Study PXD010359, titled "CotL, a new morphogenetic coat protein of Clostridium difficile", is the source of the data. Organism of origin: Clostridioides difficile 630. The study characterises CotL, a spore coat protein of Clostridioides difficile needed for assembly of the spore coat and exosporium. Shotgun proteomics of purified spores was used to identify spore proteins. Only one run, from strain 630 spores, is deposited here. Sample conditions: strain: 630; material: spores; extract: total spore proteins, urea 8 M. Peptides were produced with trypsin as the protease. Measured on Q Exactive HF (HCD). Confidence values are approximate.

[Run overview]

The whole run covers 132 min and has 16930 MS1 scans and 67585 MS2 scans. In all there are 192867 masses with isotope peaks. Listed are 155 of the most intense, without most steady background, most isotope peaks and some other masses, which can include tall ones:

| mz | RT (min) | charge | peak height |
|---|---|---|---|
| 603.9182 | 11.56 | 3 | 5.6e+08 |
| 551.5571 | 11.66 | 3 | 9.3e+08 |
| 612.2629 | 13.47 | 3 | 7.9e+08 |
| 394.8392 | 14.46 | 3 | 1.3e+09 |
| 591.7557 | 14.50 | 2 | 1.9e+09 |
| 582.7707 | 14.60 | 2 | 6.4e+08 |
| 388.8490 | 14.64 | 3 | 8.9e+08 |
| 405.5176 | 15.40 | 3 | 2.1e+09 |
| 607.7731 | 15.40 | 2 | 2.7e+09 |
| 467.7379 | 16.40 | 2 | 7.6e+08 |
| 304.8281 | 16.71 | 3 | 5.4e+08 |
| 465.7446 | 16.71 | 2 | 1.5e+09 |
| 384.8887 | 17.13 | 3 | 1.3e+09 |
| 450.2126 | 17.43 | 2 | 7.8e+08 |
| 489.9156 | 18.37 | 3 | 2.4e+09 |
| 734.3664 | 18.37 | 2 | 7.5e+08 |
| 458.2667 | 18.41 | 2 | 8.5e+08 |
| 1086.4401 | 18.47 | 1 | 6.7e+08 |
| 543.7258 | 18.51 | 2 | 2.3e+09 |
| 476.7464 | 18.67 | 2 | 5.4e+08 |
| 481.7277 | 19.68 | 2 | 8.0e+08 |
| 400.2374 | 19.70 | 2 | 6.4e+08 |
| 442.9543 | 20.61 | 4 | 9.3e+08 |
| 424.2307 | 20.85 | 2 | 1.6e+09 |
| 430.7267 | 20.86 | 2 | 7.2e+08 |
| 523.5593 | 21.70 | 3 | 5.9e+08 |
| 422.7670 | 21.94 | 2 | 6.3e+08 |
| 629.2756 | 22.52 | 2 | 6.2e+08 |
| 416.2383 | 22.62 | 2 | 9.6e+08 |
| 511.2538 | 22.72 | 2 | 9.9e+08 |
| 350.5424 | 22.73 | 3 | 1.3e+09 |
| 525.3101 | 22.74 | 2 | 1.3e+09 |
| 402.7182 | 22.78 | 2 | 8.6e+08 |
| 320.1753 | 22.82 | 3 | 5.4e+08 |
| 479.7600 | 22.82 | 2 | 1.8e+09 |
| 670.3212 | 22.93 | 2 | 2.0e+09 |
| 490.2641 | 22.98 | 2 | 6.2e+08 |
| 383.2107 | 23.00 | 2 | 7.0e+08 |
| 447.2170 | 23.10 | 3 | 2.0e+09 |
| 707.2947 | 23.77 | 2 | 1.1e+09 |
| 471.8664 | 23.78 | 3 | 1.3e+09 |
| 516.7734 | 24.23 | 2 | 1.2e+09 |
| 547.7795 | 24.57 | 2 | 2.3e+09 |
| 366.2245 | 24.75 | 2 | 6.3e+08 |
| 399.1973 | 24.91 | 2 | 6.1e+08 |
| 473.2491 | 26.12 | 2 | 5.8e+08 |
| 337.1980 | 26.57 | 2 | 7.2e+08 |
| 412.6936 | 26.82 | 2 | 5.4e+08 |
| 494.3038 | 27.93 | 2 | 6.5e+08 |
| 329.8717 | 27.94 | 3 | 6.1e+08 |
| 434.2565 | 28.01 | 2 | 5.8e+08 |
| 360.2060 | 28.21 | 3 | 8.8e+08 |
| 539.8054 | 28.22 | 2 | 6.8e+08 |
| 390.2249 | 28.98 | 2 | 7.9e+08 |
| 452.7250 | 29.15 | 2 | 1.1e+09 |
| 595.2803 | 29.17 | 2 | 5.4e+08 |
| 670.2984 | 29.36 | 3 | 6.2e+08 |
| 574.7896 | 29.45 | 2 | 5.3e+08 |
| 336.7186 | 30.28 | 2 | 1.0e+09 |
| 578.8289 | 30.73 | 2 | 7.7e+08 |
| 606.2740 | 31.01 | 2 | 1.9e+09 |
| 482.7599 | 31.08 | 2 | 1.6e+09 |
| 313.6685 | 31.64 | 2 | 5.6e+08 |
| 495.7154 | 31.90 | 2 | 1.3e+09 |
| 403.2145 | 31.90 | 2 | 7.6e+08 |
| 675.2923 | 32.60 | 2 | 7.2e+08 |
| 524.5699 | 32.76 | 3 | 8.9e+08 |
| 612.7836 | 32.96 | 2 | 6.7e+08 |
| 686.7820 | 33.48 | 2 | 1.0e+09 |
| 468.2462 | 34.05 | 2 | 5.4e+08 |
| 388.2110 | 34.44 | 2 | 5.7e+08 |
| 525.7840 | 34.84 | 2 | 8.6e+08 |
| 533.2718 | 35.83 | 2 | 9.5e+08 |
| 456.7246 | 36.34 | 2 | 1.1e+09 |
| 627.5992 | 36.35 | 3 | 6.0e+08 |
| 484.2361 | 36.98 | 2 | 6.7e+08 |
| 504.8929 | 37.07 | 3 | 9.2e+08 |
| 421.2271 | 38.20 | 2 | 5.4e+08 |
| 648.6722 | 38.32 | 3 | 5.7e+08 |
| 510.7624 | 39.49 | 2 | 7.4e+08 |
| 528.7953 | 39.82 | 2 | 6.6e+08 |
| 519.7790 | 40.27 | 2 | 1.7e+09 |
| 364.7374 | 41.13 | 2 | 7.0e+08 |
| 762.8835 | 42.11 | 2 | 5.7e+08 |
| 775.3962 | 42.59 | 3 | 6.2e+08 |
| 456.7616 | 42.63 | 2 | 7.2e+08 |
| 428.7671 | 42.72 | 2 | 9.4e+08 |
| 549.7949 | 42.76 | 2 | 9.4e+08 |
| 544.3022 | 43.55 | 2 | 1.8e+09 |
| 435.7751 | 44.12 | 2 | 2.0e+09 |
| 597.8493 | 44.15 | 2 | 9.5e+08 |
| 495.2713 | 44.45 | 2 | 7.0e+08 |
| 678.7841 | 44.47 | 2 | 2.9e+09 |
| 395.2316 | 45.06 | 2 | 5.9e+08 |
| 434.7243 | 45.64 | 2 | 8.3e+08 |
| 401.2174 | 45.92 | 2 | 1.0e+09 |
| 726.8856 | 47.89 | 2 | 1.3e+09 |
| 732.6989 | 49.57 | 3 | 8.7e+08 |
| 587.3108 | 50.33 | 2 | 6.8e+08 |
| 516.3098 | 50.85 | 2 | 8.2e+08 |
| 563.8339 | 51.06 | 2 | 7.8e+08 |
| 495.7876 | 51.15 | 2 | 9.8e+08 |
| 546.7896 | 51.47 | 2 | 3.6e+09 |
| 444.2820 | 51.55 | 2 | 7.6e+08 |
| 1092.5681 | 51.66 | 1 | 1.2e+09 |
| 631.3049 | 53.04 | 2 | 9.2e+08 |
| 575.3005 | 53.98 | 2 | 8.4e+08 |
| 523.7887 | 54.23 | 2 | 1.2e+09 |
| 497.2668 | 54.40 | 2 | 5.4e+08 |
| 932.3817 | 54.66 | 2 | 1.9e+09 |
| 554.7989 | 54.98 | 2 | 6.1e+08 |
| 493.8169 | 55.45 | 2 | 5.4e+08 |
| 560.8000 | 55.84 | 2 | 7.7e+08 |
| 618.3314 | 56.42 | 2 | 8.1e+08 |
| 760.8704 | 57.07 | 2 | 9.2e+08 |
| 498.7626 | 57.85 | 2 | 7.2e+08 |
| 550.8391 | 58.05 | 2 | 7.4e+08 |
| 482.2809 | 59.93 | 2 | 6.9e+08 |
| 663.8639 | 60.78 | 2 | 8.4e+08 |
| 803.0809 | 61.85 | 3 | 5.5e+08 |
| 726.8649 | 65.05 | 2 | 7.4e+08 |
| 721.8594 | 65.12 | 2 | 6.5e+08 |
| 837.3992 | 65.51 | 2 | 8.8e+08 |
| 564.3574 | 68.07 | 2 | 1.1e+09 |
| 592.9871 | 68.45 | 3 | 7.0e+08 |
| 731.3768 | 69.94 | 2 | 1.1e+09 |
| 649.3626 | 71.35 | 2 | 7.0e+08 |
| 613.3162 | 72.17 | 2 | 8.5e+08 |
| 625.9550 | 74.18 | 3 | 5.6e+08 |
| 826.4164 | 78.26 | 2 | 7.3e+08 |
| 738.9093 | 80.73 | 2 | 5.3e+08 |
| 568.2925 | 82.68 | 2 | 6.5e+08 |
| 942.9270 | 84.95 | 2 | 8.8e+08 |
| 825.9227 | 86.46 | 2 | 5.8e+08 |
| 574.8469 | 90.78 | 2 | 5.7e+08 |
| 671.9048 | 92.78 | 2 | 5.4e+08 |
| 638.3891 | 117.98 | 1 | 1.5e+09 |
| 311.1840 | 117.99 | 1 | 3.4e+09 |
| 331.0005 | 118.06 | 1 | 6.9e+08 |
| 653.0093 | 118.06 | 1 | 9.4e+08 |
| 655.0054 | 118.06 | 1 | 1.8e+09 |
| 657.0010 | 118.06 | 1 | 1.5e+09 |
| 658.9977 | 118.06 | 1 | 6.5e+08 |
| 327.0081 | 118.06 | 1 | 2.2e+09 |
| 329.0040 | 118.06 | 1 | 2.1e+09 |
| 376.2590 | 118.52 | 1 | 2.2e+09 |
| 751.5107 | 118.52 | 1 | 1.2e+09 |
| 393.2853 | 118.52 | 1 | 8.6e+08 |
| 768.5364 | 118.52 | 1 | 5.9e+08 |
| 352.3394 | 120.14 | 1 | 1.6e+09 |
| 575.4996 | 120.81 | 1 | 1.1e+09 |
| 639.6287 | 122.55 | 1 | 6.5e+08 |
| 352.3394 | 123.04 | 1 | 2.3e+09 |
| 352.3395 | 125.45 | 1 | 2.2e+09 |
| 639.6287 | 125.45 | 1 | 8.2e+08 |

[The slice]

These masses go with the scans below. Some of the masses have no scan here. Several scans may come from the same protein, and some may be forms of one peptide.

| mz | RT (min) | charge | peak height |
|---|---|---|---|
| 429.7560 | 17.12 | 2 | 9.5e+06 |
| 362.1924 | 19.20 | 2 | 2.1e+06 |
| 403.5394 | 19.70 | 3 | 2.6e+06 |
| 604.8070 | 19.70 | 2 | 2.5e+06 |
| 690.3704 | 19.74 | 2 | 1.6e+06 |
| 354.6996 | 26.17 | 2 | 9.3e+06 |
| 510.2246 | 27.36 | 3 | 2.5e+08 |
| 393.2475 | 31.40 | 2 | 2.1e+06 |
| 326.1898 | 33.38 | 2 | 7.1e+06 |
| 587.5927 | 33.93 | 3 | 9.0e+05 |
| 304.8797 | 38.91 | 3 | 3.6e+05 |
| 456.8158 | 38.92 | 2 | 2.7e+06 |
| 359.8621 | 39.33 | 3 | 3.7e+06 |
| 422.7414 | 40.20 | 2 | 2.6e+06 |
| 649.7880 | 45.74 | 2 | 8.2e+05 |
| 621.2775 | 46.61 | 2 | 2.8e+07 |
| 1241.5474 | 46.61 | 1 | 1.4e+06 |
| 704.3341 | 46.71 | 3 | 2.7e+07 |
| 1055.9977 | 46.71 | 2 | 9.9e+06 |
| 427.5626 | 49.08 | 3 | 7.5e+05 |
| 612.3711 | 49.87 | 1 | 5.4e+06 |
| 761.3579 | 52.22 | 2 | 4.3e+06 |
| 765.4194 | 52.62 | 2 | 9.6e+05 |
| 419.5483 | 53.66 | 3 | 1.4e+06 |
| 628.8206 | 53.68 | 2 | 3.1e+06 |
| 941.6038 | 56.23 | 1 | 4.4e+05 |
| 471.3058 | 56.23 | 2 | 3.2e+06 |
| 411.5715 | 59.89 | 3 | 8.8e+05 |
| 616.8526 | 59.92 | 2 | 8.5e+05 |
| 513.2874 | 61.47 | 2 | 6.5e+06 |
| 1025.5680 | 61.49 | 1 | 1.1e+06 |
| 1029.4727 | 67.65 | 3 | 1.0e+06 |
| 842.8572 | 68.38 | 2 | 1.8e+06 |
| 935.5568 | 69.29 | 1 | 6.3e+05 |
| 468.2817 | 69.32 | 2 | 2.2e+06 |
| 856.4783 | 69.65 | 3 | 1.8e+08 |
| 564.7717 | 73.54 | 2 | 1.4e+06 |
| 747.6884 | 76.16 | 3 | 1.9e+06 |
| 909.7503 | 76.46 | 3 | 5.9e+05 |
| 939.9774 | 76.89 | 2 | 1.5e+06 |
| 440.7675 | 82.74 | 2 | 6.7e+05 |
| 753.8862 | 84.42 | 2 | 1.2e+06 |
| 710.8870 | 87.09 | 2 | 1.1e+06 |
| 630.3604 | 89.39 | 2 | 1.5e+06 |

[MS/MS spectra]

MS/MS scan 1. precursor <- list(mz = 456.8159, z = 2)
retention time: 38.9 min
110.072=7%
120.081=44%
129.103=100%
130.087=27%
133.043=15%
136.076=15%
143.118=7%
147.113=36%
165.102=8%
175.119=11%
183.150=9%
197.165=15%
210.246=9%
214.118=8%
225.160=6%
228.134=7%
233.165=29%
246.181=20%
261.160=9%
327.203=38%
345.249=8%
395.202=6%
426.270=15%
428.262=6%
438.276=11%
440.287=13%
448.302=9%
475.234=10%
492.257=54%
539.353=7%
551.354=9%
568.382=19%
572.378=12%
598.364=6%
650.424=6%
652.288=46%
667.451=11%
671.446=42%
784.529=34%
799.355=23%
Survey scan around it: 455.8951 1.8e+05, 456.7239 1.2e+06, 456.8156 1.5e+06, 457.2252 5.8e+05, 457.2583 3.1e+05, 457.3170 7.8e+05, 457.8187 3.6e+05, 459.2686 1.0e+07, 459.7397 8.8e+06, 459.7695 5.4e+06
Candidate: KLVNIVVK
Conf.: high
Protein: Leucine--tRNA ligase (leuS, Q182K8)
Explained peaks: [(129.103, "y1-H2O"), (130.087, "y1-NH3"), (147.113, "y1"), (225.160, "b2-NH3"), (246.181, "y2"), (327.203, "LVN internal"), (345.249, "y3"), (426.270, "VNIV internal"), (438.276, "b4-NH3"), (440.287, "LVNI internal"), (448.302, "p-NH3 2+"), (551.354, "b5-NH3"), (568.382, "b5"), (572.378, "y5"), (650.424, "b6-NH3"), (667.451, "b6"), (671.446, "y6"), (784.529, "y7")]

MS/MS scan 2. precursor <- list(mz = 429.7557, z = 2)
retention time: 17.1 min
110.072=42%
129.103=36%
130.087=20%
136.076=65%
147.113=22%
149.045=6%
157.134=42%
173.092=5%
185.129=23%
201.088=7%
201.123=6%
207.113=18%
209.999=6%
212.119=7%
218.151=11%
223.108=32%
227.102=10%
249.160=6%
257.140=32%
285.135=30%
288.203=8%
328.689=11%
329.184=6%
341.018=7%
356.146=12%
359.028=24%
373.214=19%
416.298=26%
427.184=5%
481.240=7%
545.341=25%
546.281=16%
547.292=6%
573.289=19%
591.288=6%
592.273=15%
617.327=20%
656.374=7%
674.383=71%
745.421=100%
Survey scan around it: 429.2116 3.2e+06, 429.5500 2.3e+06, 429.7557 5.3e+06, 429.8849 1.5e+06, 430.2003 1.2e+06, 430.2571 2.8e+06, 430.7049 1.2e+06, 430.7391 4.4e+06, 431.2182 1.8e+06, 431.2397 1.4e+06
Candidate: IAEEIRK
Conf.: high
Protein: Ribosome-binding factor A (rbfA, Q18BH6)
Explained peaks: [(129.103, "y1-H2O"), (130.087, "y1-NH3"), (147.113, "y1"), (157.134, "a2"), (173.092, "AE-CO internal"), (185.129, "b2"), (201.088, "AE internal"), (328.689, "y5-H2O 2+"), (329.184, "y5-NH3 2+"), (373.214, "y6 2+"), (416.298, "y3"), (545.341, "y4"), (656.374, "y5-H2O"), (674.383, "y5"), (745.421, "y6")]

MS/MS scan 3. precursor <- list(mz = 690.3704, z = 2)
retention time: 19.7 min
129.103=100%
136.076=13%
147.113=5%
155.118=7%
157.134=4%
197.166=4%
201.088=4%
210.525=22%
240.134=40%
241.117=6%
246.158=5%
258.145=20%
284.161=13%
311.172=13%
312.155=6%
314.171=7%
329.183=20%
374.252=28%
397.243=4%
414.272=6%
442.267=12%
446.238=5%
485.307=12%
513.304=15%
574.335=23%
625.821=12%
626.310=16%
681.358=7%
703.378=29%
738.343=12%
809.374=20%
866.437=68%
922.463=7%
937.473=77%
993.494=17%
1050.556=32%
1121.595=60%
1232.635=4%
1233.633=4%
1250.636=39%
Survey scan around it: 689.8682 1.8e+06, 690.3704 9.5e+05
Candidate: KEASKQEFLGNK picked at isotope +1
Conf.: medium
Protein: Chitinase B (pHSJD-312_00089, A0A386JC21), if the peptide is right
Explained peaks: [(129.103, "y1-H2O"), (147.113, "y1"), (240.134, "b2-H2O"), (241.117, "b2-NH3"), (258.145, "b2"), (311.172, "b3-H2O"), (312.155, "b3-NH3"), (329.183, "b3"), (625.821, "y11 2+"), (681.358, "p-NH3 2+"), (1050.556, "y9"), (1121.595, "y10"), (1232.635, "b11"), (1233.633, "b11 M+1"), (1250.636, "y11")]

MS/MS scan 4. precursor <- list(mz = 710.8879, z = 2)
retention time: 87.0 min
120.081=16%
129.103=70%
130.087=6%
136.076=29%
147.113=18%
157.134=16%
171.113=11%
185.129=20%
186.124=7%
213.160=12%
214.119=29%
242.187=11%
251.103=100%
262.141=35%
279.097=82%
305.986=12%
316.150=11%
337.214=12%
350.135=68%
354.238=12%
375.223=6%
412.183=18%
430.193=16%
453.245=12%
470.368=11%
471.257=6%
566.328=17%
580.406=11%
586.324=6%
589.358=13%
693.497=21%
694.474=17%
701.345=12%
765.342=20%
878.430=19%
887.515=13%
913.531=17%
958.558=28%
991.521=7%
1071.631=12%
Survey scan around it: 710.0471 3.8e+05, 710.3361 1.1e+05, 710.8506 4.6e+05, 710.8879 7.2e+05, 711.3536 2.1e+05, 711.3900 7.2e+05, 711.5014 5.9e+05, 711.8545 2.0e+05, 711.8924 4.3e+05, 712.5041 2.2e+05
Candidate: DYAIANAITIIKD
Conf.: high
Protein: Holo-[acyl-carrier-protein] synthase (acpS, Q180W4)
Explained peaks: [(136.076, "immonium Y"), (157.134, "AI-CO internal"), (185.129, "AI internal"), (242.187, "IK internal"), (251.103, "a2"), (262.141, "y2"), (279.097, "b2"), (350.135, "b3"), (375.223, "y3"), (589.358, "y5"), (887.515, "y8"), (958.558, "y9"), (1071.631, "y10")]

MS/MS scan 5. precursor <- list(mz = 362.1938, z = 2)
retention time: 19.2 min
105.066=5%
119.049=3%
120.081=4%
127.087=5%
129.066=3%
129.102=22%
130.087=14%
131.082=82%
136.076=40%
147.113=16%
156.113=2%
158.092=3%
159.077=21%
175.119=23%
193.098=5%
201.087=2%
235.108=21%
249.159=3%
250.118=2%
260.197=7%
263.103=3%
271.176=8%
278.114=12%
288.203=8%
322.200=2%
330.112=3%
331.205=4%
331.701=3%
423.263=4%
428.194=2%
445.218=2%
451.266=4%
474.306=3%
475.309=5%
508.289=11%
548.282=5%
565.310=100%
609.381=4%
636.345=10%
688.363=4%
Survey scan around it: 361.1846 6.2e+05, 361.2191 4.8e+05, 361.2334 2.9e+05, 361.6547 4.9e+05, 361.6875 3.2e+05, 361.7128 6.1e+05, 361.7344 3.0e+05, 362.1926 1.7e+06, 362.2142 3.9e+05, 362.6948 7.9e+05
Candidate: SAGGYIR
Conf.: high
Protein: Ribosome-binding factor A (rbfA, Q18BH6)
Explained peaks: [(129.066, "AG internal"), (131.082, "a2"), (136.076, "immonium Y"), (158.092, "y1-NH3"), (159.077, "b2"), (175.119, "y1"), (271.176, "y2-NH3"), (278.114, "GGY internal"), (288.203, "y2"), (451.266, "y3"), (508.289, "y4"), (548.282, "y5-NH3"), (565.310, "y5"), (636.345, "y6")]

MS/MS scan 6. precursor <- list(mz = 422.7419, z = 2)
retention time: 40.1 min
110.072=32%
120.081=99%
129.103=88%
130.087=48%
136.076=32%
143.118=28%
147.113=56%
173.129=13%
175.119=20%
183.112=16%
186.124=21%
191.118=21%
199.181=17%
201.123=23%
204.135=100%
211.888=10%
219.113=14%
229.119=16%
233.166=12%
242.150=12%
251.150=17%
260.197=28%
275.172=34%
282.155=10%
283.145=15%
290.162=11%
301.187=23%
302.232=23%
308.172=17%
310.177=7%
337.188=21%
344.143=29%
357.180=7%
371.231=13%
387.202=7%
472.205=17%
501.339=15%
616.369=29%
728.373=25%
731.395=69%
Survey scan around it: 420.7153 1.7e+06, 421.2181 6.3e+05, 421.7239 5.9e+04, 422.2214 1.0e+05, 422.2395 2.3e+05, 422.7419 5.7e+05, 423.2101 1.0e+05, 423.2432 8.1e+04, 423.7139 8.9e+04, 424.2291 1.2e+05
Candidate: IDDLQLK
Conf.: fairly high
Protein: Methyltransferase (CD630_35470, Q181E5)
Explained peaks: [(129.103, "y1-H2O"), (130.087, "y1-NH3"), (147.113, "y1"), (201.123, "a2"), (229.119, "b2"), (260.197, "y2"), (344.143, "b3"), (357.180, "DLQ internal"), (371.231, "y3-NH3"), (472.205, "DDLQ internal"), (501.339, "y4"), (616.369, "y5"), (731.395, "y6")]

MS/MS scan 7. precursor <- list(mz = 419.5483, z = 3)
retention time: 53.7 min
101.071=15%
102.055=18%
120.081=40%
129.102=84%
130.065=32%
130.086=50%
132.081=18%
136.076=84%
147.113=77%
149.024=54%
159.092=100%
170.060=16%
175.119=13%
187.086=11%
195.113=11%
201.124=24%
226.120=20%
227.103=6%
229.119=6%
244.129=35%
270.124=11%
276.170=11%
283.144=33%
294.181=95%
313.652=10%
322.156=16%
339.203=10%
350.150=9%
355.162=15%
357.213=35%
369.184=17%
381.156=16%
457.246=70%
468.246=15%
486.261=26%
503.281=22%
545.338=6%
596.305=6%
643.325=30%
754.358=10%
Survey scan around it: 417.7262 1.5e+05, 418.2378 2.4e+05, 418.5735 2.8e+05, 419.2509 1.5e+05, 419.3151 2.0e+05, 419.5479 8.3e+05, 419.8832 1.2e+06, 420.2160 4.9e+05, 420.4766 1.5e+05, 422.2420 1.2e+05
Candidate: KDLEQWYFK
Conf.: high
Protein: Leucine--tRNA ligase (leuS, Q182K8)
Explained peaks: [(101.071, "immonium Q"), (102.055, "immonium E"), (120.081, "immonium F"), (129.102, "y1-H2O"), (130.086, "y1-NH3"), (136.076, "immonium Y"), (147.113, "y1"), (159.092, "immonium W"), (201.124, "DL-CO internal"), (226.120, "b2-H2O"), (227.103, "b2-NH3"), (229.119, "DL internal"), (244.129, "b2"), (276.170, "y2-H2O"), (294.181, "y2"), (313.652, "y4-NH3 2+"), (322.156, "WY-CO internal"), (339.203, "b3-H2O"), (350.150, "WY internal"), (357.213, "b3"), (457.246, "y3"), (468.246, "b4-H2O"), (486.261, "b4"), (596.305, "b5-H2O"), (643.325, "y4"), (754.358, "y5-NH3")]

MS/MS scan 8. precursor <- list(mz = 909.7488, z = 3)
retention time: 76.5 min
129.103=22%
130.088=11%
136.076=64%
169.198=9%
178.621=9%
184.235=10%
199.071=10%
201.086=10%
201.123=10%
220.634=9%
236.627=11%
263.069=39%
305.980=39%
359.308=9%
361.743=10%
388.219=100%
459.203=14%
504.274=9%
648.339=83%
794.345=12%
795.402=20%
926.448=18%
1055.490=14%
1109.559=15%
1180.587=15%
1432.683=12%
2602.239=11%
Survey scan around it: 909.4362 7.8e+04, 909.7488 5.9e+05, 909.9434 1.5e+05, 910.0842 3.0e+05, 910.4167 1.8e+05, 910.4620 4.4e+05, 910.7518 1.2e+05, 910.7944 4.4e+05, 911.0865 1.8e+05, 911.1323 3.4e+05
Candidate: M(ox)DTAQTEKPNYYTLEMFPYPSGK
Conf.: fairly high
Protein: Leucine--tRNA ligase (leuS, Q182K8)
Explained peaks: [(129.103, "y1-H2O"), (130.088, "y1-NH3"), (136.076, "immonium Y"), (199.071, "b2-CH4SO"), (263.069, "b2"), (388.219, "y4"), (648.339, "y6"), (795.402, "y7"), (926.448, "y8"), (1055.490, "y9"), (1432.683, "y12")]

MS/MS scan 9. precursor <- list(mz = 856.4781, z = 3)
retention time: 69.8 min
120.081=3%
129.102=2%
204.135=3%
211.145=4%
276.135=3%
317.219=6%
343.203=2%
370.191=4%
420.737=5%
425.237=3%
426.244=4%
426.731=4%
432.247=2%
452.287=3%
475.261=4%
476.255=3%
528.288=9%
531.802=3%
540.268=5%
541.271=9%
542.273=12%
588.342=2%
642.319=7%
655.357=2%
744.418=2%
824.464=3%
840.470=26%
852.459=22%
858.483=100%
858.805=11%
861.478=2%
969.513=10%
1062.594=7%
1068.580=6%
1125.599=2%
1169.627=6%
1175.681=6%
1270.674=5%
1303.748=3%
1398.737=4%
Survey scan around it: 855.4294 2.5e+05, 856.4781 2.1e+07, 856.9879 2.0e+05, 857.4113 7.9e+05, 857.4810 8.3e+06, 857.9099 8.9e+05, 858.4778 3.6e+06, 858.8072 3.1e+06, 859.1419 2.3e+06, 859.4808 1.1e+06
Candidate: LNVGELLTTSKFTQFPNAKIESK picked at isotope +2
Conf.: very low
Protein: Chitinase B (pHSJD-312_00089, A0A386JC21), if the peptide is right
Explained peaks: [(120.081, "immonium F"), (129.102, "y1-H2O"), (840.470, "b8"), (1169.627, "y21 2+"), (1303.748, "b12")]

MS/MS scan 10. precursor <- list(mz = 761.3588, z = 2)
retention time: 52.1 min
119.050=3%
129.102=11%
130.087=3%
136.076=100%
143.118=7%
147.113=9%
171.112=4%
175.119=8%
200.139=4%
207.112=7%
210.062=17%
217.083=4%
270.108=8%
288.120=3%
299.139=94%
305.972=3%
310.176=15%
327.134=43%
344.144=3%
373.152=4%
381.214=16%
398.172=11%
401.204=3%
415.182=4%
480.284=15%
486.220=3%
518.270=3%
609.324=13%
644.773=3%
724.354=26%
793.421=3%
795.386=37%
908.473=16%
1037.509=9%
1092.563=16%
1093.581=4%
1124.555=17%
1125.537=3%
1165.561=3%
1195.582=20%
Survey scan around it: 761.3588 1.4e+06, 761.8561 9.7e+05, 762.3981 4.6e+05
Candidate: unidentified

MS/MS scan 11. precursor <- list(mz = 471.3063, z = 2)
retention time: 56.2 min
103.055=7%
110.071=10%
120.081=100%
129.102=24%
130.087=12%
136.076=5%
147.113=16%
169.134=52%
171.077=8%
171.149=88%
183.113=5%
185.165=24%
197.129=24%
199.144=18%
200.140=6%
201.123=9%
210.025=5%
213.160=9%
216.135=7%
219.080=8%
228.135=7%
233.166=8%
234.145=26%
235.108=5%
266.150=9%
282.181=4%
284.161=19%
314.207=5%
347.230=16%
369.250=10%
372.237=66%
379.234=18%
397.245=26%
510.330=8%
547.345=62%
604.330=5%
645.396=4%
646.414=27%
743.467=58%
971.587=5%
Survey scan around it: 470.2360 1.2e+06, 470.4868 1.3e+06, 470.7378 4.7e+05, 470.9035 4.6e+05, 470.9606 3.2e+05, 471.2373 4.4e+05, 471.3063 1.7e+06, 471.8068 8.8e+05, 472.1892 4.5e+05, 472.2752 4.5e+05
Candidate: VVPVSIISK
Conf.: high
Protein: 1-acyl-sn-glycerol-3-phosphate acyltransferase (CD630_18170, Q187C7)
Explained peaks: [(129.102, "y1-H2O"), (130.087, "y1-NH3"), (147.113, "y1"), (169.134, "VP-CO internal"), (171.149, "a2"), (183.113, "SI-H2O internal"), (197.129, "VP internal"), (199.144, "b2"), (201.123, "SI internal"), (216.135, "y2-H2O"), (234.145, "y2"), (266.150, "PVS-H2O internal"), (284.161, "PVS internal"), (314.207, "SII internal"), (347.230, "y3"), (372.237, "y7 2+"), (397.245, "PVSI internal"), (510.330, "PVSII internal"), (547.345, "y5"), (646.414, "y6"), (743.467, "y7")]

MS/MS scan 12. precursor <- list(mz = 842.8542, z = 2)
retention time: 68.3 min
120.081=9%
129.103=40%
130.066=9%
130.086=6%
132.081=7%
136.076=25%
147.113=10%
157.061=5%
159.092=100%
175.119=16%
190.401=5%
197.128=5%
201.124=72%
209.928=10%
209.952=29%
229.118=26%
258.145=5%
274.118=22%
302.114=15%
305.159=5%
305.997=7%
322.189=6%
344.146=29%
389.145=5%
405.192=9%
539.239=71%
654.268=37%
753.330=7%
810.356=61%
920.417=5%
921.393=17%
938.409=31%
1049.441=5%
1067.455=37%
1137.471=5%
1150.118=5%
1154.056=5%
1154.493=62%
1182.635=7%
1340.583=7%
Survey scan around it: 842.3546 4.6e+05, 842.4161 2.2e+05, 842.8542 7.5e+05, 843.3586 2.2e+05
Candidate: DLDWSEQGVDGC(cam)FR picked at isotope +1
Conf.: high
Protein: Leucine--tRNA ligase (leuS, Q182K8)
Explained peaks: [(120.081, "immonium F"), (159.092, "immonium W"), (175.119, "y1"), (201.124, "a2"), (229.118, "b2"), (274.118, "WS internal"), (302.114, "DW internal"), (305.159, "y2-NH3"), (322.189, "y2"), (344.146, "b3"), (389.145, "DWS internal"), (539.239, "y4"), (654.268, "y5"), (753.330, "y6"), (810.356, "y7"), (920.417, "y8-H2O"), (921.393, "y8-NH3"), (938.409, "y8"), (1049.441, "y9-H2O"), (1067.455, "y9"), (1137.471, "y10-NH3"), (1154.493, "y10"), (1340.583, "y11")]

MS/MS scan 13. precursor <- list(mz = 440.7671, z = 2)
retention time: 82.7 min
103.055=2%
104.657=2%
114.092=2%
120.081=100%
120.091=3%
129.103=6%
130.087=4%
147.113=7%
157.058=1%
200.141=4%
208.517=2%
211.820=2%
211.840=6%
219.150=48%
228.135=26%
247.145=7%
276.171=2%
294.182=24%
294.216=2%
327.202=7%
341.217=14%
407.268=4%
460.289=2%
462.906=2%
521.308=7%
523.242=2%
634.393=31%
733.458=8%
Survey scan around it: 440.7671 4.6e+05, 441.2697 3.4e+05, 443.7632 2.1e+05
Candidate: FVINIFK
Conf.: high
Protein: 1-acyl-sn-glycerol-3-phosphate acyltransferase (CD630_18170, Q187C7)
Explained peaks: [(120.081, "immonium F"), (129.103, "y1-H2O"), (130.087, "y1-NH3"), (147.113, "y1"), (200.141, "IN-CO internal"), (219.150, "a2"), (228.135, "IN internal"), (247.145, "b2"), (276.171, "y2-H2O"), (294.182, "y2"), (327.202, "VIN internal"), (341.217, "INI internal"), (407.268, "y3"), (521.308, "y4"), (634.393, "y5"), (733.458, "y6")]

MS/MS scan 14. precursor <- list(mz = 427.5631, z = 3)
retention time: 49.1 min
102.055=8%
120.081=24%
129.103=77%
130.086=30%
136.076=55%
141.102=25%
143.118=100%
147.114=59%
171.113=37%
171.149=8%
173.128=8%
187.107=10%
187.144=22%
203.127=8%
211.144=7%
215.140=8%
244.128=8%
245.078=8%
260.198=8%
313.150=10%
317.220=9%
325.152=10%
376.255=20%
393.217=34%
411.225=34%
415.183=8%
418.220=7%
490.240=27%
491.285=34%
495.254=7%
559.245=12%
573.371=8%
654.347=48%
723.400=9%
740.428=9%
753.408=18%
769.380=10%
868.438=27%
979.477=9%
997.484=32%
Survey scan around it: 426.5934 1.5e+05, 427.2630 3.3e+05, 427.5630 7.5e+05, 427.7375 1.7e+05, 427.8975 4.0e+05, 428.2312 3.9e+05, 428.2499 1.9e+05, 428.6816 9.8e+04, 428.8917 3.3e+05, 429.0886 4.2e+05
Candidate: LGIEDVYDKTK
Conf.: high
Protein: 3-isopropylmalate dehydratase large subunit (leuC, Q18AJ2)
Explained peaks: [(102.055, "immonium E"), (129.103, "y1-H2O"), (130.086, "y1-NH3"), (136.076, "immonium Y"), (143.118, "a2"), (147.114, "y1"), (171.113, "b2"), (244.128, "DK internal"), (245.078, "ED internal"), (376.255, "y3"), (415.183, "GIED internal"), (490.240, "y8-H2O 2+"), (491.285, "y4"), (654.347, "y5"), (753.408, "y6"), (868.438, "y7"), (979.477, "y8-H2O"), (997.484, "y8")]

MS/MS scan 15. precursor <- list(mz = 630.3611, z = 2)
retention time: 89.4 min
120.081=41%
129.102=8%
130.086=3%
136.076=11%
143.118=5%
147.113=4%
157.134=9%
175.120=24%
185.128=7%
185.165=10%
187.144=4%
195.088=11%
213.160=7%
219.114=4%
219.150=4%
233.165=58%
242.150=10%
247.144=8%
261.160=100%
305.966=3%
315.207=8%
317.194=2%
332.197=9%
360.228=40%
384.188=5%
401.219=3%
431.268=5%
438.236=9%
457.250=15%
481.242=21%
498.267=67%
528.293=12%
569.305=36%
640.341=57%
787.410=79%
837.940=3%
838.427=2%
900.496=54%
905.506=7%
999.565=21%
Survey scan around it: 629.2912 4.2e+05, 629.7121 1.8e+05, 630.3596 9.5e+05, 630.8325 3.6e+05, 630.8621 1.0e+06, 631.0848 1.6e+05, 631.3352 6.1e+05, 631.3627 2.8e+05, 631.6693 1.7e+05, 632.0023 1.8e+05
Candidate: LFVLFAAPPER
Conf.: high
Protein: Leucine--tRNA ligase (leuS, Q182K8)
Explained peaks: [(120.081, "immonium F"), (175.120, "y1"), (185.165, "VL-CO internal"), (213.160, "VL internal"), (219.114, "FA internal"), (219.150, "FV-CO internal"), (233.165, "a2"), (247.144, "FV internal"), (261.160, "b2"), (332.197, "LFA internal"), (360.228, "b3"), (384.188, "y3-NH3"), (401.219, "y3"), (431.268, "VLFA internal"), (481.242, "y4-NH3"), (498.267, "y4"), (569.305, "y5"), (640.341, "y6"), (787.410, "y7"), (900.496, "y8"), (999.565, "y9")]

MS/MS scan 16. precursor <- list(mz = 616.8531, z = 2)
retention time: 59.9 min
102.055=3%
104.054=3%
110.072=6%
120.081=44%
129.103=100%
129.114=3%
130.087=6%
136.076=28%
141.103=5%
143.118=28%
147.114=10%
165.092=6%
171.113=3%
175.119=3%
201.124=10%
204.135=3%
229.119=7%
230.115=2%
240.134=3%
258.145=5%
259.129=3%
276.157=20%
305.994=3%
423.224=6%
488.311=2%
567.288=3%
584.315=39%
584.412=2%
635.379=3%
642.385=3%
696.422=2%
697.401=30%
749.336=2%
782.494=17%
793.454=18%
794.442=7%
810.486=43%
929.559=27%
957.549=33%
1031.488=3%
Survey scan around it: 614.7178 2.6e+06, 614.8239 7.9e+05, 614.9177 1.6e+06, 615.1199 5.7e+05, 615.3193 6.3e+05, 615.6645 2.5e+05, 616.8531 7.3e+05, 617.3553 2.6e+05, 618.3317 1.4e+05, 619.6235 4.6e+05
Candidate: RAIGADILFKE
Conf.: fairly high
Protein: V-type ATP synthase subunit F (KRM00_000388, A0A9P4DBK7)
Explained peaks: [(102.055, "immonium E"), (120.081, "immonium F"), (129.114, "a1"), (143.118, "IG-CO internal"), (171.113, "IG internal"), (201.124, "DI-CO internal"), (229.119, "DI internal"), (258.145, "y2-H2O"), (259.129, "y2-NH3"), (276.157, "y2"), (423.224, "y3"), (567.288, "b6-NH3"), (584.315, "b6"), (697.401, "b7"), (782.494, "a8"), (793.454, "b8-NH3"), (810.486, "b8"), (929.559, "a9"), (957.549, "b9")]

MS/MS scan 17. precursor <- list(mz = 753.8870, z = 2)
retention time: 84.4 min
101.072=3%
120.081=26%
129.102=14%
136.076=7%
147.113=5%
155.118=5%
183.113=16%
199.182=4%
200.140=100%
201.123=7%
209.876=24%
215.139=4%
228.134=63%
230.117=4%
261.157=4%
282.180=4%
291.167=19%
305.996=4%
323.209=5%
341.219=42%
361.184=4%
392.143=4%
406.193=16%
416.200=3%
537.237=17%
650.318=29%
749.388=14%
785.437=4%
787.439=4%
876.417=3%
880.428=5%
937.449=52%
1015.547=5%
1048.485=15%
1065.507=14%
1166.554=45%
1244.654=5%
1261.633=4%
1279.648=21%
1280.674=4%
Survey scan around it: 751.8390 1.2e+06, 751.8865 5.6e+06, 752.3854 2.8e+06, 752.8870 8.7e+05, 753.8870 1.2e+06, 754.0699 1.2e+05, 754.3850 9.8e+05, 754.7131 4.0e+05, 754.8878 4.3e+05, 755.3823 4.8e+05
Candidate: NLLTQGMVLMDGSK
Conf.: high
Protein: Leucine--tRNA ligase (leuS, Q182K8)
Explained peaks: [(101.072, "immonium Q"), (129.102, "y1-H2O"), (147.113, "y1"), (200.140, "a2"), (215.139, "LT internal"), (228.134, "b2"), (291.167, "y3"), (323.209, "b3-H2O"), (341.219, "b3"), (406.193, "y4"), (416.200, "QGMV internal"), (537.237, "y5"), (650.318, "y6"), (749.388, "y7"), (880.428, "y8"), (937.449, "y9"), (1048.485, "y10-NH3"), (1065.507, "y10"), (1166.554, "y11"), (1261.633, "y12-H2O"), (1279.648, "y12")]

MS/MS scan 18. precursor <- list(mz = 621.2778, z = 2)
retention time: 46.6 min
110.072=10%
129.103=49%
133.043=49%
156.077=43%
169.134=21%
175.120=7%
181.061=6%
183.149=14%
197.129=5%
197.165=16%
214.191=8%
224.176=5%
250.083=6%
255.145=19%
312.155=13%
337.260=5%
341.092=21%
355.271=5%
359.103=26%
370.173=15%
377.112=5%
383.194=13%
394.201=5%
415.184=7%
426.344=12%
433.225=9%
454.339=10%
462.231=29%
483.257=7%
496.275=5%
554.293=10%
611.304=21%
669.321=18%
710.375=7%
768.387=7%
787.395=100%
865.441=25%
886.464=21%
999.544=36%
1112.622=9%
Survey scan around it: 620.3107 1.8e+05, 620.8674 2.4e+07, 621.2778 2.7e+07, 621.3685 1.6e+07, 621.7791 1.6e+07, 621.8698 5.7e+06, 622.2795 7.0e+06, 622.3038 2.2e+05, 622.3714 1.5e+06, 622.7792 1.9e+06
Candidate: ESC(cam)PVDAIDVH
Conf.: high
Protein: Ferredoxin (CD630_15951, F3Y633)
Explained peaks: [(110.072, "immonium H"), (133.043, "immonium C(cam)"), (156.077, "y1"), (255.145, "y2"), (312.155, "PVD internal"), (359.103, "b3-H2O"), (370.173, "y3"), (377.112, "b3"), (383.194, "PVDA internal"), (415.184, "DAID internal"), (433.225, "y8 2+"), (483.257, "y4"), (496.275, "PVDAI internal"), (554.293, "y5"), (611.304, "PVDAID internal"), (669.321, "y6"), (768.387, "y7"), (865.441, "y8")]
Looks chimeric with: KILVPIDGTER (2+), giving y1 175.120, b3 355.271, b4 454.339, y4 462.231, y7 787.395, y8 886.464, y9 999.544

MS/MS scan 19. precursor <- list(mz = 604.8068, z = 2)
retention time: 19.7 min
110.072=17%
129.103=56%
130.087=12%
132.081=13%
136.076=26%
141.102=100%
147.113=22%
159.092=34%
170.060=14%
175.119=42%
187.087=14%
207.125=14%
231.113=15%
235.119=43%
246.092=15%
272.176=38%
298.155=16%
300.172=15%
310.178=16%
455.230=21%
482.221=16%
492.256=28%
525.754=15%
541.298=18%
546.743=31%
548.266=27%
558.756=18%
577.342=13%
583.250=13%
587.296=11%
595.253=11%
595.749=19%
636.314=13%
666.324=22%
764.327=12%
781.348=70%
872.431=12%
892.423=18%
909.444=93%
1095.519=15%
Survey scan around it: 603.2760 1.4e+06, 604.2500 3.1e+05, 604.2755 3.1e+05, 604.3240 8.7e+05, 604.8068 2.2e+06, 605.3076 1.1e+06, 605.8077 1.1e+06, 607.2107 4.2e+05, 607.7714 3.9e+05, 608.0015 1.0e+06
Candidate: IWKDNNQYK
Conf.: high
Protein: Leucine--tRNA ligase (leuS, Q182K8)
Explained peaks: [(129.103, "y1-H2O"), (130.087, "y1-NH3"), (136.076, "immonium Y"), (147.113, "y1"), (159.092, "immonium W"), (272.176, "a2"), (300.172, "b2"), (310.178, "y2"), (455.230, "y7 2+"), (548.266, "y8 2+"), (666.324, "y5"), (764.327, "y6-NH3"), (781.348, "y6"), (892.423, "y7-NH3"), (909.444, "y7"), (1095.519, "y8")]

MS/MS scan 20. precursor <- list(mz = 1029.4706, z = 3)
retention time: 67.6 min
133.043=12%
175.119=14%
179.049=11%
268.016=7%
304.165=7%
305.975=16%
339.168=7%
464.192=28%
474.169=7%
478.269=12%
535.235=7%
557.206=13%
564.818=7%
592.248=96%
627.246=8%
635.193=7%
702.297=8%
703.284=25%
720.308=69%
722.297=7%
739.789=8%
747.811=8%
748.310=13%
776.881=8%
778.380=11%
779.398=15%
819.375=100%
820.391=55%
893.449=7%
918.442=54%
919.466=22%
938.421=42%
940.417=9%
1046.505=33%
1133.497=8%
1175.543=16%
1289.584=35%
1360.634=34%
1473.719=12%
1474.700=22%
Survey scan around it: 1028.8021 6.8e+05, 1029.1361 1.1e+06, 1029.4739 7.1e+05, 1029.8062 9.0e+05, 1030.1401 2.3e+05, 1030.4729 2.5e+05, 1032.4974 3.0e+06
Candidate: KSYVNWC(cam)PSC(cam)ETVLANEQVVQGAC(cam)ER picked at isotope +2
Conf.: high
Protein: Leucine--tRNA ligase (leuS, Q182K8)
Explained peaks: [(133.043, "immonium C(cam)"), (175.119, "y1"), (304.165, "y2"), (464.192, "y3"), (474.169, "PSC(cam)E internal"), (478.269, "b4"), (535.235, "y4"), (592.248, "y5"), (702.297, "y6-H2O"), (703.284, "y6-NH3"), (720.308, "y6"), (747.811, "b12-H2O 2+"), (748.310, "b12-NH3 2+"), (778.380, "b6"), (819.375, "y7"), (918.442, "y8"), (938.421, "b7"), (1046.505, "y9"), (1133.497, "b19 2+"), (1175.543, "y10"), (1289.584, "y11"), (1360.634, "y12"), (1473.719, "y13")]

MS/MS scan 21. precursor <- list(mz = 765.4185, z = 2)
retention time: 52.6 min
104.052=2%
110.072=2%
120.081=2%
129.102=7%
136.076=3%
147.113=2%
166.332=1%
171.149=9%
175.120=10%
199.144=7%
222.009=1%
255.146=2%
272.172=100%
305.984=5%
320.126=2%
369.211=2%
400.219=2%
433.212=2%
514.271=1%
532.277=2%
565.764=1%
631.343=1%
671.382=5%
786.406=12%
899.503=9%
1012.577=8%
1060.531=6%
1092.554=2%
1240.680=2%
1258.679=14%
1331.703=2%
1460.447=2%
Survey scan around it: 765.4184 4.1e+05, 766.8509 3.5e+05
Candidate: VVSTMLIN(deam)GVKDPR
Conf.: high
Protein: Ribosome-binding factor A (rbfA, Q18BH6)
Explained peaks: [(104.052, "immonium M"), (171.149, "a2"), (175.120, "y1"), (199.144, "b2"), (255.146, "y2-NH3"), (272.172, "y2"), (320.126, "STM internal"), (369.211, "b4-H2O"), (400.219, "N(deam)GVK internal"), (433.212, "STML internal"), (631.343, "b6"), (671.382, "y6"), (786.406, "y7"), (899.503, "y8"), (1012.577, "y9"), (1240.680, "b12-H2O"), (1258.679, "b12"), (1331.703, "y12")]

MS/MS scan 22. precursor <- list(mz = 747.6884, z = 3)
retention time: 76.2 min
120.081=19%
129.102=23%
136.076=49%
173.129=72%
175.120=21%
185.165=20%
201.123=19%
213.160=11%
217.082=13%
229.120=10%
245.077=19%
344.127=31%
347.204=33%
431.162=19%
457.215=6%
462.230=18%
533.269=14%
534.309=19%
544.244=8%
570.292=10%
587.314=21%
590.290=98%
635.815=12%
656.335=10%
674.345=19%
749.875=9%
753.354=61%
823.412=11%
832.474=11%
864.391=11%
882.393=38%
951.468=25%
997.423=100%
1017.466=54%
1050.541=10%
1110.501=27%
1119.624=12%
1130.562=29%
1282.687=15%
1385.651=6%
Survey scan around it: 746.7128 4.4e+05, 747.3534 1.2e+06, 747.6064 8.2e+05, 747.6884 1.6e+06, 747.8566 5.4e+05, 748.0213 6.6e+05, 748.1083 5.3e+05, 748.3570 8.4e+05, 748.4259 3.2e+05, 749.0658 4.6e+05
Candidate: SKGNTVSPMDIIDEYGADTAR picked at isotope +1
Conf.: high
Protein: Leucine--tRNA ligase (leuS, Q182K8)
Explained peaks: [(136.076, "immonium Y"), (173.129, "TV-CO internal"), (175.120, "y1"), (201.123, "TV internal"), (217.082, "DT internal"), (229.120, "DI internal"), (245.077, "DE internal"), (344.127, "PMD internal"), (347.204, "y3"), (431.162, "SPMD internal"), (457.215, "PMDI internal"), (462.230, "y4"), (533.269, "y5"), (570.292, "b6-NH3"), (587.314, "b6"), (590.290, "y6"), (656.335, "b7-H2O"), (674.345, "b7"), (753.354, "y7"), (864.391, "y8-H2O"), (882.393, "y8"), (997.423, "y9"), (1017.466, "b10"), (1110.501, "y10"), (1130.562, "b11")]

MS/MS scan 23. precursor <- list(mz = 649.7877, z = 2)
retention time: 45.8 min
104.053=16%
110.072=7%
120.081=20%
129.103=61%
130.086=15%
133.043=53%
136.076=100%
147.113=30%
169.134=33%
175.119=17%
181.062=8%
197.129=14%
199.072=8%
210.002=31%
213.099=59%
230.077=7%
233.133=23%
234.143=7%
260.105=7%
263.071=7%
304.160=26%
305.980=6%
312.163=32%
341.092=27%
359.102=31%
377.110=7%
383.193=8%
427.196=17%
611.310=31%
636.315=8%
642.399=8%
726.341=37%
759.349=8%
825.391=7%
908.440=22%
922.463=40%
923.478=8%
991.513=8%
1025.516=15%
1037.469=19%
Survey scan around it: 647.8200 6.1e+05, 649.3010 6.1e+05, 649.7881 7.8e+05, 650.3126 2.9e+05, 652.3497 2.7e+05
Against scan 18, this peptide measures about 57.02 Da heavier. The peaks in common include scan 18's b3. Moved by the same mass: that scan's y1 to 213.099, y2 to 312.163, y3 to 427.196, y5 to 611.310, y6 to 726.341.
Candidate: ESC(cam)PVDAIDVH(cam)
Conf.: fairly high
Protein: Ferredoxin (CD630_15951, F3Y633)
Explained peaks: [(110.072, "immonium H"), (133.043, "immonium C(cam)"), (199.072, "b2-H2O"), (213.099, "y1"), (312.163, "y2"), (359.102, "b3-H2O"), (377.110, "b3"), (383.193, "PVDA internal"), (427.196, "y3"), (611.310, "y5"), (726.341, "y6"), (922.463, "y8")]

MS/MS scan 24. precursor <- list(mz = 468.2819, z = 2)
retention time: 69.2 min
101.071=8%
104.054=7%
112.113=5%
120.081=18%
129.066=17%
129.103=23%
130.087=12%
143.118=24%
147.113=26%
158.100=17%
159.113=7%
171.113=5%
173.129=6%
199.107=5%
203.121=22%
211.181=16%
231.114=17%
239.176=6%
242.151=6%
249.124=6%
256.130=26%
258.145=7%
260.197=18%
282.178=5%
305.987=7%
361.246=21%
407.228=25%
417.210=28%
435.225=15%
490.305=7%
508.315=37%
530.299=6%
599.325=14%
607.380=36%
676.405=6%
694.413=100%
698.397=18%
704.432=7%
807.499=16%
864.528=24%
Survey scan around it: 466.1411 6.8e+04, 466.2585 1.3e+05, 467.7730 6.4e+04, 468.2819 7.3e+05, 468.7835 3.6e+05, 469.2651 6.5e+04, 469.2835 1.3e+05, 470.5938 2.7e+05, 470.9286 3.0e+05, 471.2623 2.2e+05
Candidate: AGLSVFTIK
Conf.: high
Protein: 1-acyl-sn-glycerol-3-phosphate acyltransferase (CD630_18170, Q187C7)
Explained peaks: [(101.071, "a2"), (120.081, "immonium F"), (129.066, "b2"), (129.103, "y1-H2O"), (130.087, "y1-NH3"), (143.118, "GL-CO internal"), (147.113, "y1"), (171.113, "GL internal"), (231.114, "FT-H2O internal"), (242.151, "b3"), (249.124, "FT internal"), (258.145, "GLS internal"), (260.197, "y2"), (361.246, "y3"), (435.225, "SVFT internal"), (490.305, "y4-H2O"), (508.315, "y4"), (607.380, "y5"), (676.405, "y6-H2O"), (694.413, "y6"), (807.499, "y7"), (864.528, "y8")]

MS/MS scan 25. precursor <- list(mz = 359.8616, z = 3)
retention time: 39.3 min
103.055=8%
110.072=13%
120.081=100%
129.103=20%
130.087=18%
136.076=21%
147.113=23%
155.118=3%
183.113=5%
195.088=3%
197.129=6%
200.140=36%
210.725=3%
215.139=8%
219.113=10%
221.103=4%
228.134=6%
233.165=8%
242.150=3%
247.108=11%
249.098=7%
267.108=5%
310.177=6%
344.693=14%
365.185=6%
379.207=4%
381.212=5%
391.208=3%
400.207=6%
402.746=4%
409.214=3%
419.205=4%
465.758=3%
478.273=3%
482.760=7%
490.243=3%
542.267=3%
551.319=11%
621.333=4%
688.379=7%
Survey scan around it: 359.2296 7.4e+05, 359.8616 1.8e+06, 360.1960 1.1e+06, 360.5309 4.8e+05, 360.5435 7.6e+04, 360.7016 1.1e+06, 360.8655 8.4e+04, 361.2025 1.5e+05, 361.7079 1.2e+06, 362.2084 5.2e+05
Candidate: FLEHGLAYK
Conf.: high
Protein: Leucine--tRNA ligase (leuS, Q182K8)
Explained peaks: [(110.072, "immonium H"), (120.081, "immonium F"), (129.103, "y1-H2O"), (130.087, "y1-NH3"), (136.076, "immonium Y"), (147.113, "y1"), (195.088, "HG internal"), (233.165, "a2"), (242.150, "GLA internal"), (249.098, "EH-H2O internal"), (267.108, "EH internal"), (310.177, "y2"), (344.693, "y6 2+"), (379.207, "HGLA internal"), (381.212, "y3"), (400.207, "y7-H2O 2+"), (409.214, "y7 2+"), (465.758, "y8 2+"), (551.319, "y5"), (688.379, "y6")]

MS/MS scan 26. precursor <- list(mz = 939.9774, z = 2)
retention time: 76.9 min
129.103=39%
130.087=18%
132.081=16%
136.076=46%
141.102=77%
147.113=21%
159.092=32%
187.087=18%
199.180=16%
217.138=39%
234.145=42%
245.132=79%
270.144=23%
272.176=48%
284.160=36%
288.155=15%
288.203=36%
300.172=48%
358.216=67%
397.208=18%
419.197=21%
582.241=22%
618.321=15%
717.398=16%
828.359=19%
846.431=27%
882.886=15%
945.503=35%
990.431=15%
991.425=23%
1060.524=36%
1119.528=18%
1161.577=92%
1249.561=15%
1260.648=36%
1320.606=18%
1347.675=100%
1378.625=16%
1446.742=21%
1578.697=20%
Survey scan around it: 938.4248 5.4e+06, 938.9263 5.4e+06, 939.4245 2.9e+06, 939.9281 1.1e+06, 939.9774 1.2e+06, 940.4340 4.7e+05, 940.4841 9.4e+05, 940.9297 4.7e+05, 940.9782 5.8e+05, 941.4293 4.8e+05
Candidate: ITSMVSVTDVEVTNDLR
Conf.: high
Protein: Ribosome-binding factor A (rbfA, Q18BH6)
Explained peaks: [(270.144, "SVT-H2O internal"), (284.160, "b3-H2O"), (288.155, "SVT internal"), (288.203, "y2"), (419.197, "TSMV internal"), (618.321, "y5"), (846.431, "y7"), (945.503, "y8"), (1060.524, "y9"), (1161.577, "y10"), (1260.648, "y11"), (1347.675, "y12"), (1446.742, "y13")]

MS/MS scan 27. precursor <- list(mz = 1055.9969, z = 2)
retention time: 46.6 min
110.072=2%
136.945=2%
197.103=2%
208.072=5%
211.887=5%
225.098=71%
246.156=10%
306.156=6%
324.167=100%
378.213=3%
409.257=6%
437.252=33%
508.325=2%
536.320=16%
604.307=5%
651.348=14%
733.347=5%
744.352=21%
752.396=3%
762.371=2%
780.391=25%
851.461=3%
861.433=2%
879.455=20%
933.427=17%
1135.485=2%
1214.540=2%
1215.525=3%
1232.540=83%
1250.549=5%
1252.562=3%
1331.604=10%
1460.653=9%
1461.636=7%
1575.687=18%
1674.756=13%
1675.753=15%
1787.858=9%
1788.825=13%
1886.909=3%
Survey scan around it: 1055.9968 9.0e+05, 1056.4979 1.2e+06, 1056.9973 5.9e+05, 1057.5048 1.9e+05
Candidate: SHVIVDEVPSDAEESAAEAR
Conf.: high
Protein: Ferredoxin (CD630_15951, F3Y633)
Explained peaks: [(110.072, "immonium H"), (197.103, "a2"), (225.098, "b2"), (246.156, "y2"), (306.156, "b3-H2O"), (324.167, "b3"), (409.257, "a4"), (437.252, "b4"), (508.325, "a5"), (536.320, "b5"), (604.307, "y6"), (651.348, "b6"), (733.347, "y7"), (752.396, "a7"), (780.391, "b7"), (851.461, "a8"), (879.455, "b8"), (933.427, "y9"), (1135.485, "y11"), (1214.540, "y12-H2O"), (1215.525, "y12-NH3"), (1232.540, "y12"), (1331.604, "y13"), (1460.653, "y14"), (1575.687, "y15"), (1674.756, "y16"), (1675.753, "y16 M+1"), (1886.909, "y18")]

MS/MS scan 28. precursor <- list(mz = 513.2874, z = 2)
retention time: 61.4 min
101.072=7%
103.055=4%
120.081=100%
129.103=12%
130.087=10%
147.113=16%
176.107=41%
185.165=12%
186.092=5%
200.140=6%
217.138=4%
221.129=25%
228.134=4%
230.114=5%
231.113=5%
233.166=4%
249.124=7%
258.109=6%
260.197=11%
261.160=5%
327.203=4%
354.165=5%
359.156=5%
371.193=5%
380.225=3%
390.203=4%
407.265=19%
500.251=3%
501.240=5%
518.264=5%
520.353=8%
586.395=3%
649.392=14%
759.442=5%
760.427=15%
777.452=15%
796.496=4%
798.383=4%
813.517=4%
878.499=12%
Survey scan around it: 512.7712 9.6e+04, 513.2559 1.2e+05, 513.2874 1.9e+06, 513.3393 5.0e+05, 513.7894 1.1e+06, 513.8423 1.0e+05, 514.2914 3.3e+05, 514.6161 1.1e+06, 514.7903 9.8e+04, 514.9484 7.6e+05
Candidate: FTQEIFLK
Conf.: high
Protein: Leucine--tRNA ligase (leuS, Q182K8)
Explained peaks: [(101.072, "immonium Q"), (120.081, "immonium F"), (129.103, "y1-H2O"), (130.087, "y1-NH3"), (147.113, "y1"), (221.129, "a2"), (230.114, "TQ internal"), (231.113, "b2-H2O"), (233.166, "IF-CO internal"), (249.124, "b2"), (258.109, "QE internal"), (260.197, "y2"), (261.160, "IF internal"), (359.156, "TQE internal"), (371.193, "QEI internal"), (380.225, "y6-H2O 2+"), (390.203, "EIF internal"), (407.265, "y3"), (518.264, "QEIF internal"), (520.353, "y4"), (649.392, "y5"), (759.442, "y6-H2O"), (760.427, "y6-NH3"), (777.452, "y6"), (878.499, "y7")]

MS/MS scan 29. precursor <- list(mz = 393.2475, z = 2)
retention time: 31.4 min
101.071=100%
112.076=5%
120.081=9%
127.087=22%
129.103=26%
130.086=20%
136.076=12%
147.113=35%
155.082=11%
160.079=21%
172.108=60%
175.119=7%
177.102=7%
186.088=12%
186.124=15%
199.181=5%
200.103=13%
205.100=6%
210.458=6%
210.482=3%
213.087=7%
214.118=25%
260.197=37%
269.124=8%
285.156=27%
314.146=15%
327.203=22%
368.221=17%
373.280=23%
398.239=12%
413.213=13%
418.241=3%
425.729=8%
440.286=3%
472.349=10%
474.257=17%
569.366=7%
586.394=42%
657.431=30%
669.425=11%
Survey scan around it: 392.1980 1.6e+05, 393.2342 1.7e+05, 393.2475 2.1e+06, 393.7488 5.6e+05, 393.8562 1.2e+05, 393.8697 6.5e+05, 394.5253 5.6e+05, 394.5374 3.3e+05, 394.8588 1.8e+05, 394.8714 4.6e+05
Candidate: GQQVILK
Conf.: medium
Protein: Chitinase B (pHSJD-312_00089, A0A386JC21), if the peptide is right
Explained peaks: [(101.071, "immonium Q"), (129.103, "y1-H2O"), (130.086, "y1-NH3"), (147.113, "y1"), (186.088, "b2"), (260.197, "y2"), (314.146, "b3"), (373.280, "y3"), (413.213, "b4"), (472.349, "y4")]

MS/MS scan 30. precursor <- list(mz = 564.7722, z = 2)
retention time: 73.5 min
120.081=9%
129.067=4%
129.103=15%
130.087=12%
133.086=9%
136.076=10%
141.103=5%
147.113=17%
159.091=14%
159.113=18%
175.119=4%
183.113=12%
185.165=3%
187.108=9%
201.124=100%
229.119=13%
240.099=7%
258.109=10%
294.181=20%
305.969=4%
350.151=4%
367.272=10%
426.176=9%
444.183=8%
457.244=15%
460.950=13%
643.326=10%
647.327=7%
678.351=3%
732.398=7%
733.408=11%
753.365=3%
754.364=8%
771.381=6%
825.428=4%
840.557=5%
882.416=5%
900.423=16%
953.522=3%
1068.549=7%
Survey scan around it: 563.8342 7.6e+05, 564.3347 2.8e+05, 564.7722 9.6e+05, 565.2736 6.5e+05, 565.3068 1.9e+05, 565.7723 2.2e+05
Relative to scan 7, this peptide measures about 128.09 Da lighter. The peaks in common include that scan's y1, y2, y3 and y4. Moved by the same mass: that scan's b3 to 229.119 (b2 here).
Candidate: DLEQWYFK
Conf.: high
Protein: Leucine--tRNA ligase (leuS, Q182K8)
Explained peaks: [(120.081, "immonium F"), (129.103, "y1-H2O"), (130.087, "y1-NH3"), (136.076, "immonium Y"), (147.113, "y1"), (159.091, "immonium W"), (201.124, "a2"), (229.119, "b2"), (240.099, "EQ-H2O internal"), (258.109, "EQ internal"), (294.181, "y2"), (350.151, "WY internal"), (457.244, "y3"), (643.326, "y4"), (771.381, "y5"), (882.416, "y6-H2O"), (900.423, "y6")]

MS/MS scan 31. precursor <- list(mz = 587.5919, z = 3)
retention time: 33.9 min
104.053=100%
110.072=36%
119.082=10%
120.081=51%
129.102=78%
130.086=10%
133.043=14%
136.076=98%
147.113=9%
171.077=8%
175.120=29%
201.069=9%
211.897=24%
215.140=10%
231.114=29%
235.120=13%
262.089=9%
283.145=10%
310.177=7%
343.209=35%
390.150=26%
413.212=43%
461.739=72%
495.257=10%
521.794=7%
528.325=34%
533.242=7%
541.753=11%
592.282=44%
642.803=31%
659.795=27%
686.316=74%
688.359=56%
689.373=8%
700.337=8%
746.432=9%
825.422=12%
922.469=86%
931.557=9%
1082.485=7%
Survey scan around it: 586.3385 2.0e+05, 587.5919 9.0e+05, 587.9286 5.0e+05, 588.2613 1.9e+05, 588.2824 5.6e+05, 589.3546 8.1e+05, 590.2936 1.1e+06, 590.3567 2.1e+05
Candidate: (pyro)-QFMSTTC(cam)PHC(cam)GKPAR
Conf.: high
Protein: Leucine--tRNA ligase (leuS, Q182K8)
Explained peaks: [(104.053, "immonium M"), (110.072, "immonium H"), (120.081, "immonium F"), (133.043, "immonium C(cam)"), (175.120, "y1"), (231.114, "a2"), (235.120, "PH internal"), (262.089, "TC(cam) internal"), (343.209, "y3"), (390.150, "b3"), (413.212, "y7 2+"), (461.739, "y8 2+"), (528.325, "y5"), (533.242, "y9-NH3 2+"), (541.753, "y9 2+"), (592.282, "y10 2+"), (642.803, "y11 2+"), (686.316, "y12 2+"), (688.359, "y6"), (825.422, "y7"), (922.469, "y8"), (1082.485, "y9")]

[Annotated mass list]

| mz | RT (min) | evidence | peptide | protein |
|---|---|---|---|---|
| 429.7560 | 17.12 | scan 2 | IAEEIRK | rbfA |
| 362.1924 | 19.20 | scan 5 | SAGGYIR | rbfA |
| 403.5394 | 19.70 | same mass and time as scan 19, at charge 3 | IWKDNNQYK | leuS |
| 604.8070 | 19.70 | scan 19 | IWKDNNQYK | leuS |
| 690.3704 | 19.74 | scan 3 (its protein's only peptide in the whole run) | KEASKQEFLGNK picked at isotope +1 (uncertain) | Chitinase B (A0A386JC21), if the peptide is right (rests on one peptide) |
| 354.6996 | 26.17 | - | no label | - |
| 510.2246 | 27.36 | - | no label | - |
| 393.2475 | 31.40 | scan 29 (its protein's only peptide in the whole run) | GQQVILK (uncertain) | Chitinase B (A0A386JC21), if the peptide is right (rests on one peptide) |
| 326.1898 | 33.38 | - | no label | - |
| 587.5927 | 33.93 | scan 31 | (pyro)-QFMSTTC(cam)PHC(cam)GKPAR | leuS |
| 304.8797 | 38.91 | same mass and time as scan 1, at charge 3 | KLVNIVVK | leuS |
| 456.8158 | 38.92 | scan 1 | KLVNIVVK | leuS |
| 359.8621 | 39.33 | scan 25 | FLEHGLAYK | leuS |
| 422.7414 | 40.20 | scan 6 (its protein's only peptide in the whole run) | IDDLQLK | Methyltransferase (Q181E5) (rests on one peptide) |
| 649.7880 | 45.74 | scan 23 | ESC(cam)PVDAIDVH(cam) | Ferredoxin (F3Y633) |
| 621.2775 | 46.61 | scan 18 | ESC(cam)PVDAIDVH | Ferredoxin (F3Y633) |
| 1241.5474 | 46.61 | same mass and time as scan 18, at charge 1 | ESC(cam)PVDAIDVH | Ferredoxin (F3Y633) |
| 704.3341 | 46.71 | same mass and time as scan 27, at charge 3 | SHVIVDEVPSDAEESAAEAR | Ferredoxin (F3Y633) |
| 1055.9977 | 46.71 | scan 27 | SHVIVDEVPSDAEESAAEAR | Ferredoxin (F3Y633) |
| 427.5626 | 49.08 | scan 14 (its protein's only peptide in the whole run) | LGIEDVYDKTK | leuC (rests on one peptide) |
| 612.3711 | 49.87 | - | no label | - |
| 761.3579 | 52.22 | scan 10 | no label | - |
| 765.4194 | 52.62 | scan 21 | VVSTMLIN(deam)GVKDPR | rbfA |
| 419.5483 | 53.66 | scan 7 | KDLEQWYFK | leuS |
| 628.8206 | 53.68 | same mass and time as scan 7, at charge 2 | KDLEQWYFK | leuS |
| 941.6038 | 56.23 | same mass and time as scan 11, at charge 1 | VVPVSIISK | 1-acyl-sn-glycerol-3-phosphate acyltransferase (Q187C7) |
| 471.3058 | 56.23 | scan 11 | VVPVSIISK | 1-acyl-sn-glycerol-3-phosphate acyltransferase (Q187C7) |
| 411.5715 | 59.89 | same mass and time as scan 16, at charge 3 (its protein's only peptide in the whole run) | RAIGADILFKE | V-type ATP synthase subunit F (A0A9P4DBK7) (rests on one peptide) |
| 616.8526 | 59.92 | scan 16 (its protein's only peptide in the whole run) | RAIGADILFKE | V-type ATP synthase subunit F (A0A9P4DBK7) (rests on one peptide) |
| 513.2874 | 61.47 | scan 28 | FTQEIFLK | leuS |
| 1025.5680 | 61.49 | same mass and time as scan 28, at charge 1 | FTQEIFLK | leuS |
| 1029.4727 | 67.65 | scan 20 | KSYVNWC(cam)PSC(cam)ETVLANEQVVQGAC(cam)ER picked at isotope +2 | leuS |
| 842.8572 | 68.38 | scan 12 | DLDWSEQGVDGC(cam)FR picked at isotope +1 | leuS |
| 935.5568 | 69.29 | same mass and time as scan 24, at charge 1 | AGLSVFTIK | 1-acyl-sn-glycerol-3-phosphate acyltransferase (Q187C7) |
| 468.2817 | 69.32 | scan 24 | AGLSVFTIK | 1-acyl-sn-glycerol-3-phosphate acyltransferase (Q187C7) |
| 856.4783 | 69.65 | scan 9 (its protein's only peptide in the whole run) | LNVGELLTTSKFTQFPNAKIESK picked at isotope +2 (only a guess) | Chitinase B (A0A386JC21), if the peptide is right (rests on one peptide) |
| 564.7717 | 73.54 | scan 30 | DLEQWYFK | leuS |
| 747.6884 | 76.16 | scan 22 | SKGNTVSPMDIIDEYGADTAR picked at isotope +1 | leuS |
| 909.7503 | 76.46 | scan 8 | M(ox)DTAQTEKPNYYTLEMFPYPSGK | leuS |
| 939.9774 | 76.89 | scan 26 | ITSMVSVTDVEVTNDLR | rbfA |
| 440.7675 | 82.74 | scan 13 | FVINIFK | 1-acyl-sn-glycerol-3-phosphate acyltransferase (Q187C7) |
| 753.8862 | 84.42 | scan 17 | NLLTQGMVLMDGSK | leuS |
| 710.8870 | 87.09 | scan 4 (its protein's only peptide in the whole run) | DYAIANAITIIKD | acpS (rests on one peptide) |
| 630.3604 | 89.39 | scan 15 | LFVLFAAPPER | leuS |

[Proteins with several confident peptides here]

- Scans 1, 7, 8, 12, 15, 17, 19, 20, 22, 25, 28, 30 and 31: 13 peptides of Leucine--tRNA ligase (leuS, Q182K8). These scans cover residues 16-47, 135-151, 153-178, 186-194, 461-475, 553-566, 570-615 and 799-806 of its 806 residues.
- Scans 2, 5, 21 and 26: 4 peptides of Ribosome-binding factor A (rbfA, Q18BH6). These scans cover residues 10-47 and 69-75 of its 126 residues.
- Scans 11, 13 and 24: 3 peptides of 1-acyl-sn-glycerol-3-phosphate acyltransferase (CD630_18170, Q187C7). These scans cover residues 6-12, 127-135 and 140-148 of its 198 residues.
- Scans 18, 23 and 27: 2 peptides of Ferredoxin (CD630_15951, F3Y633). These scans cover residues 32-62 of its 62 residues.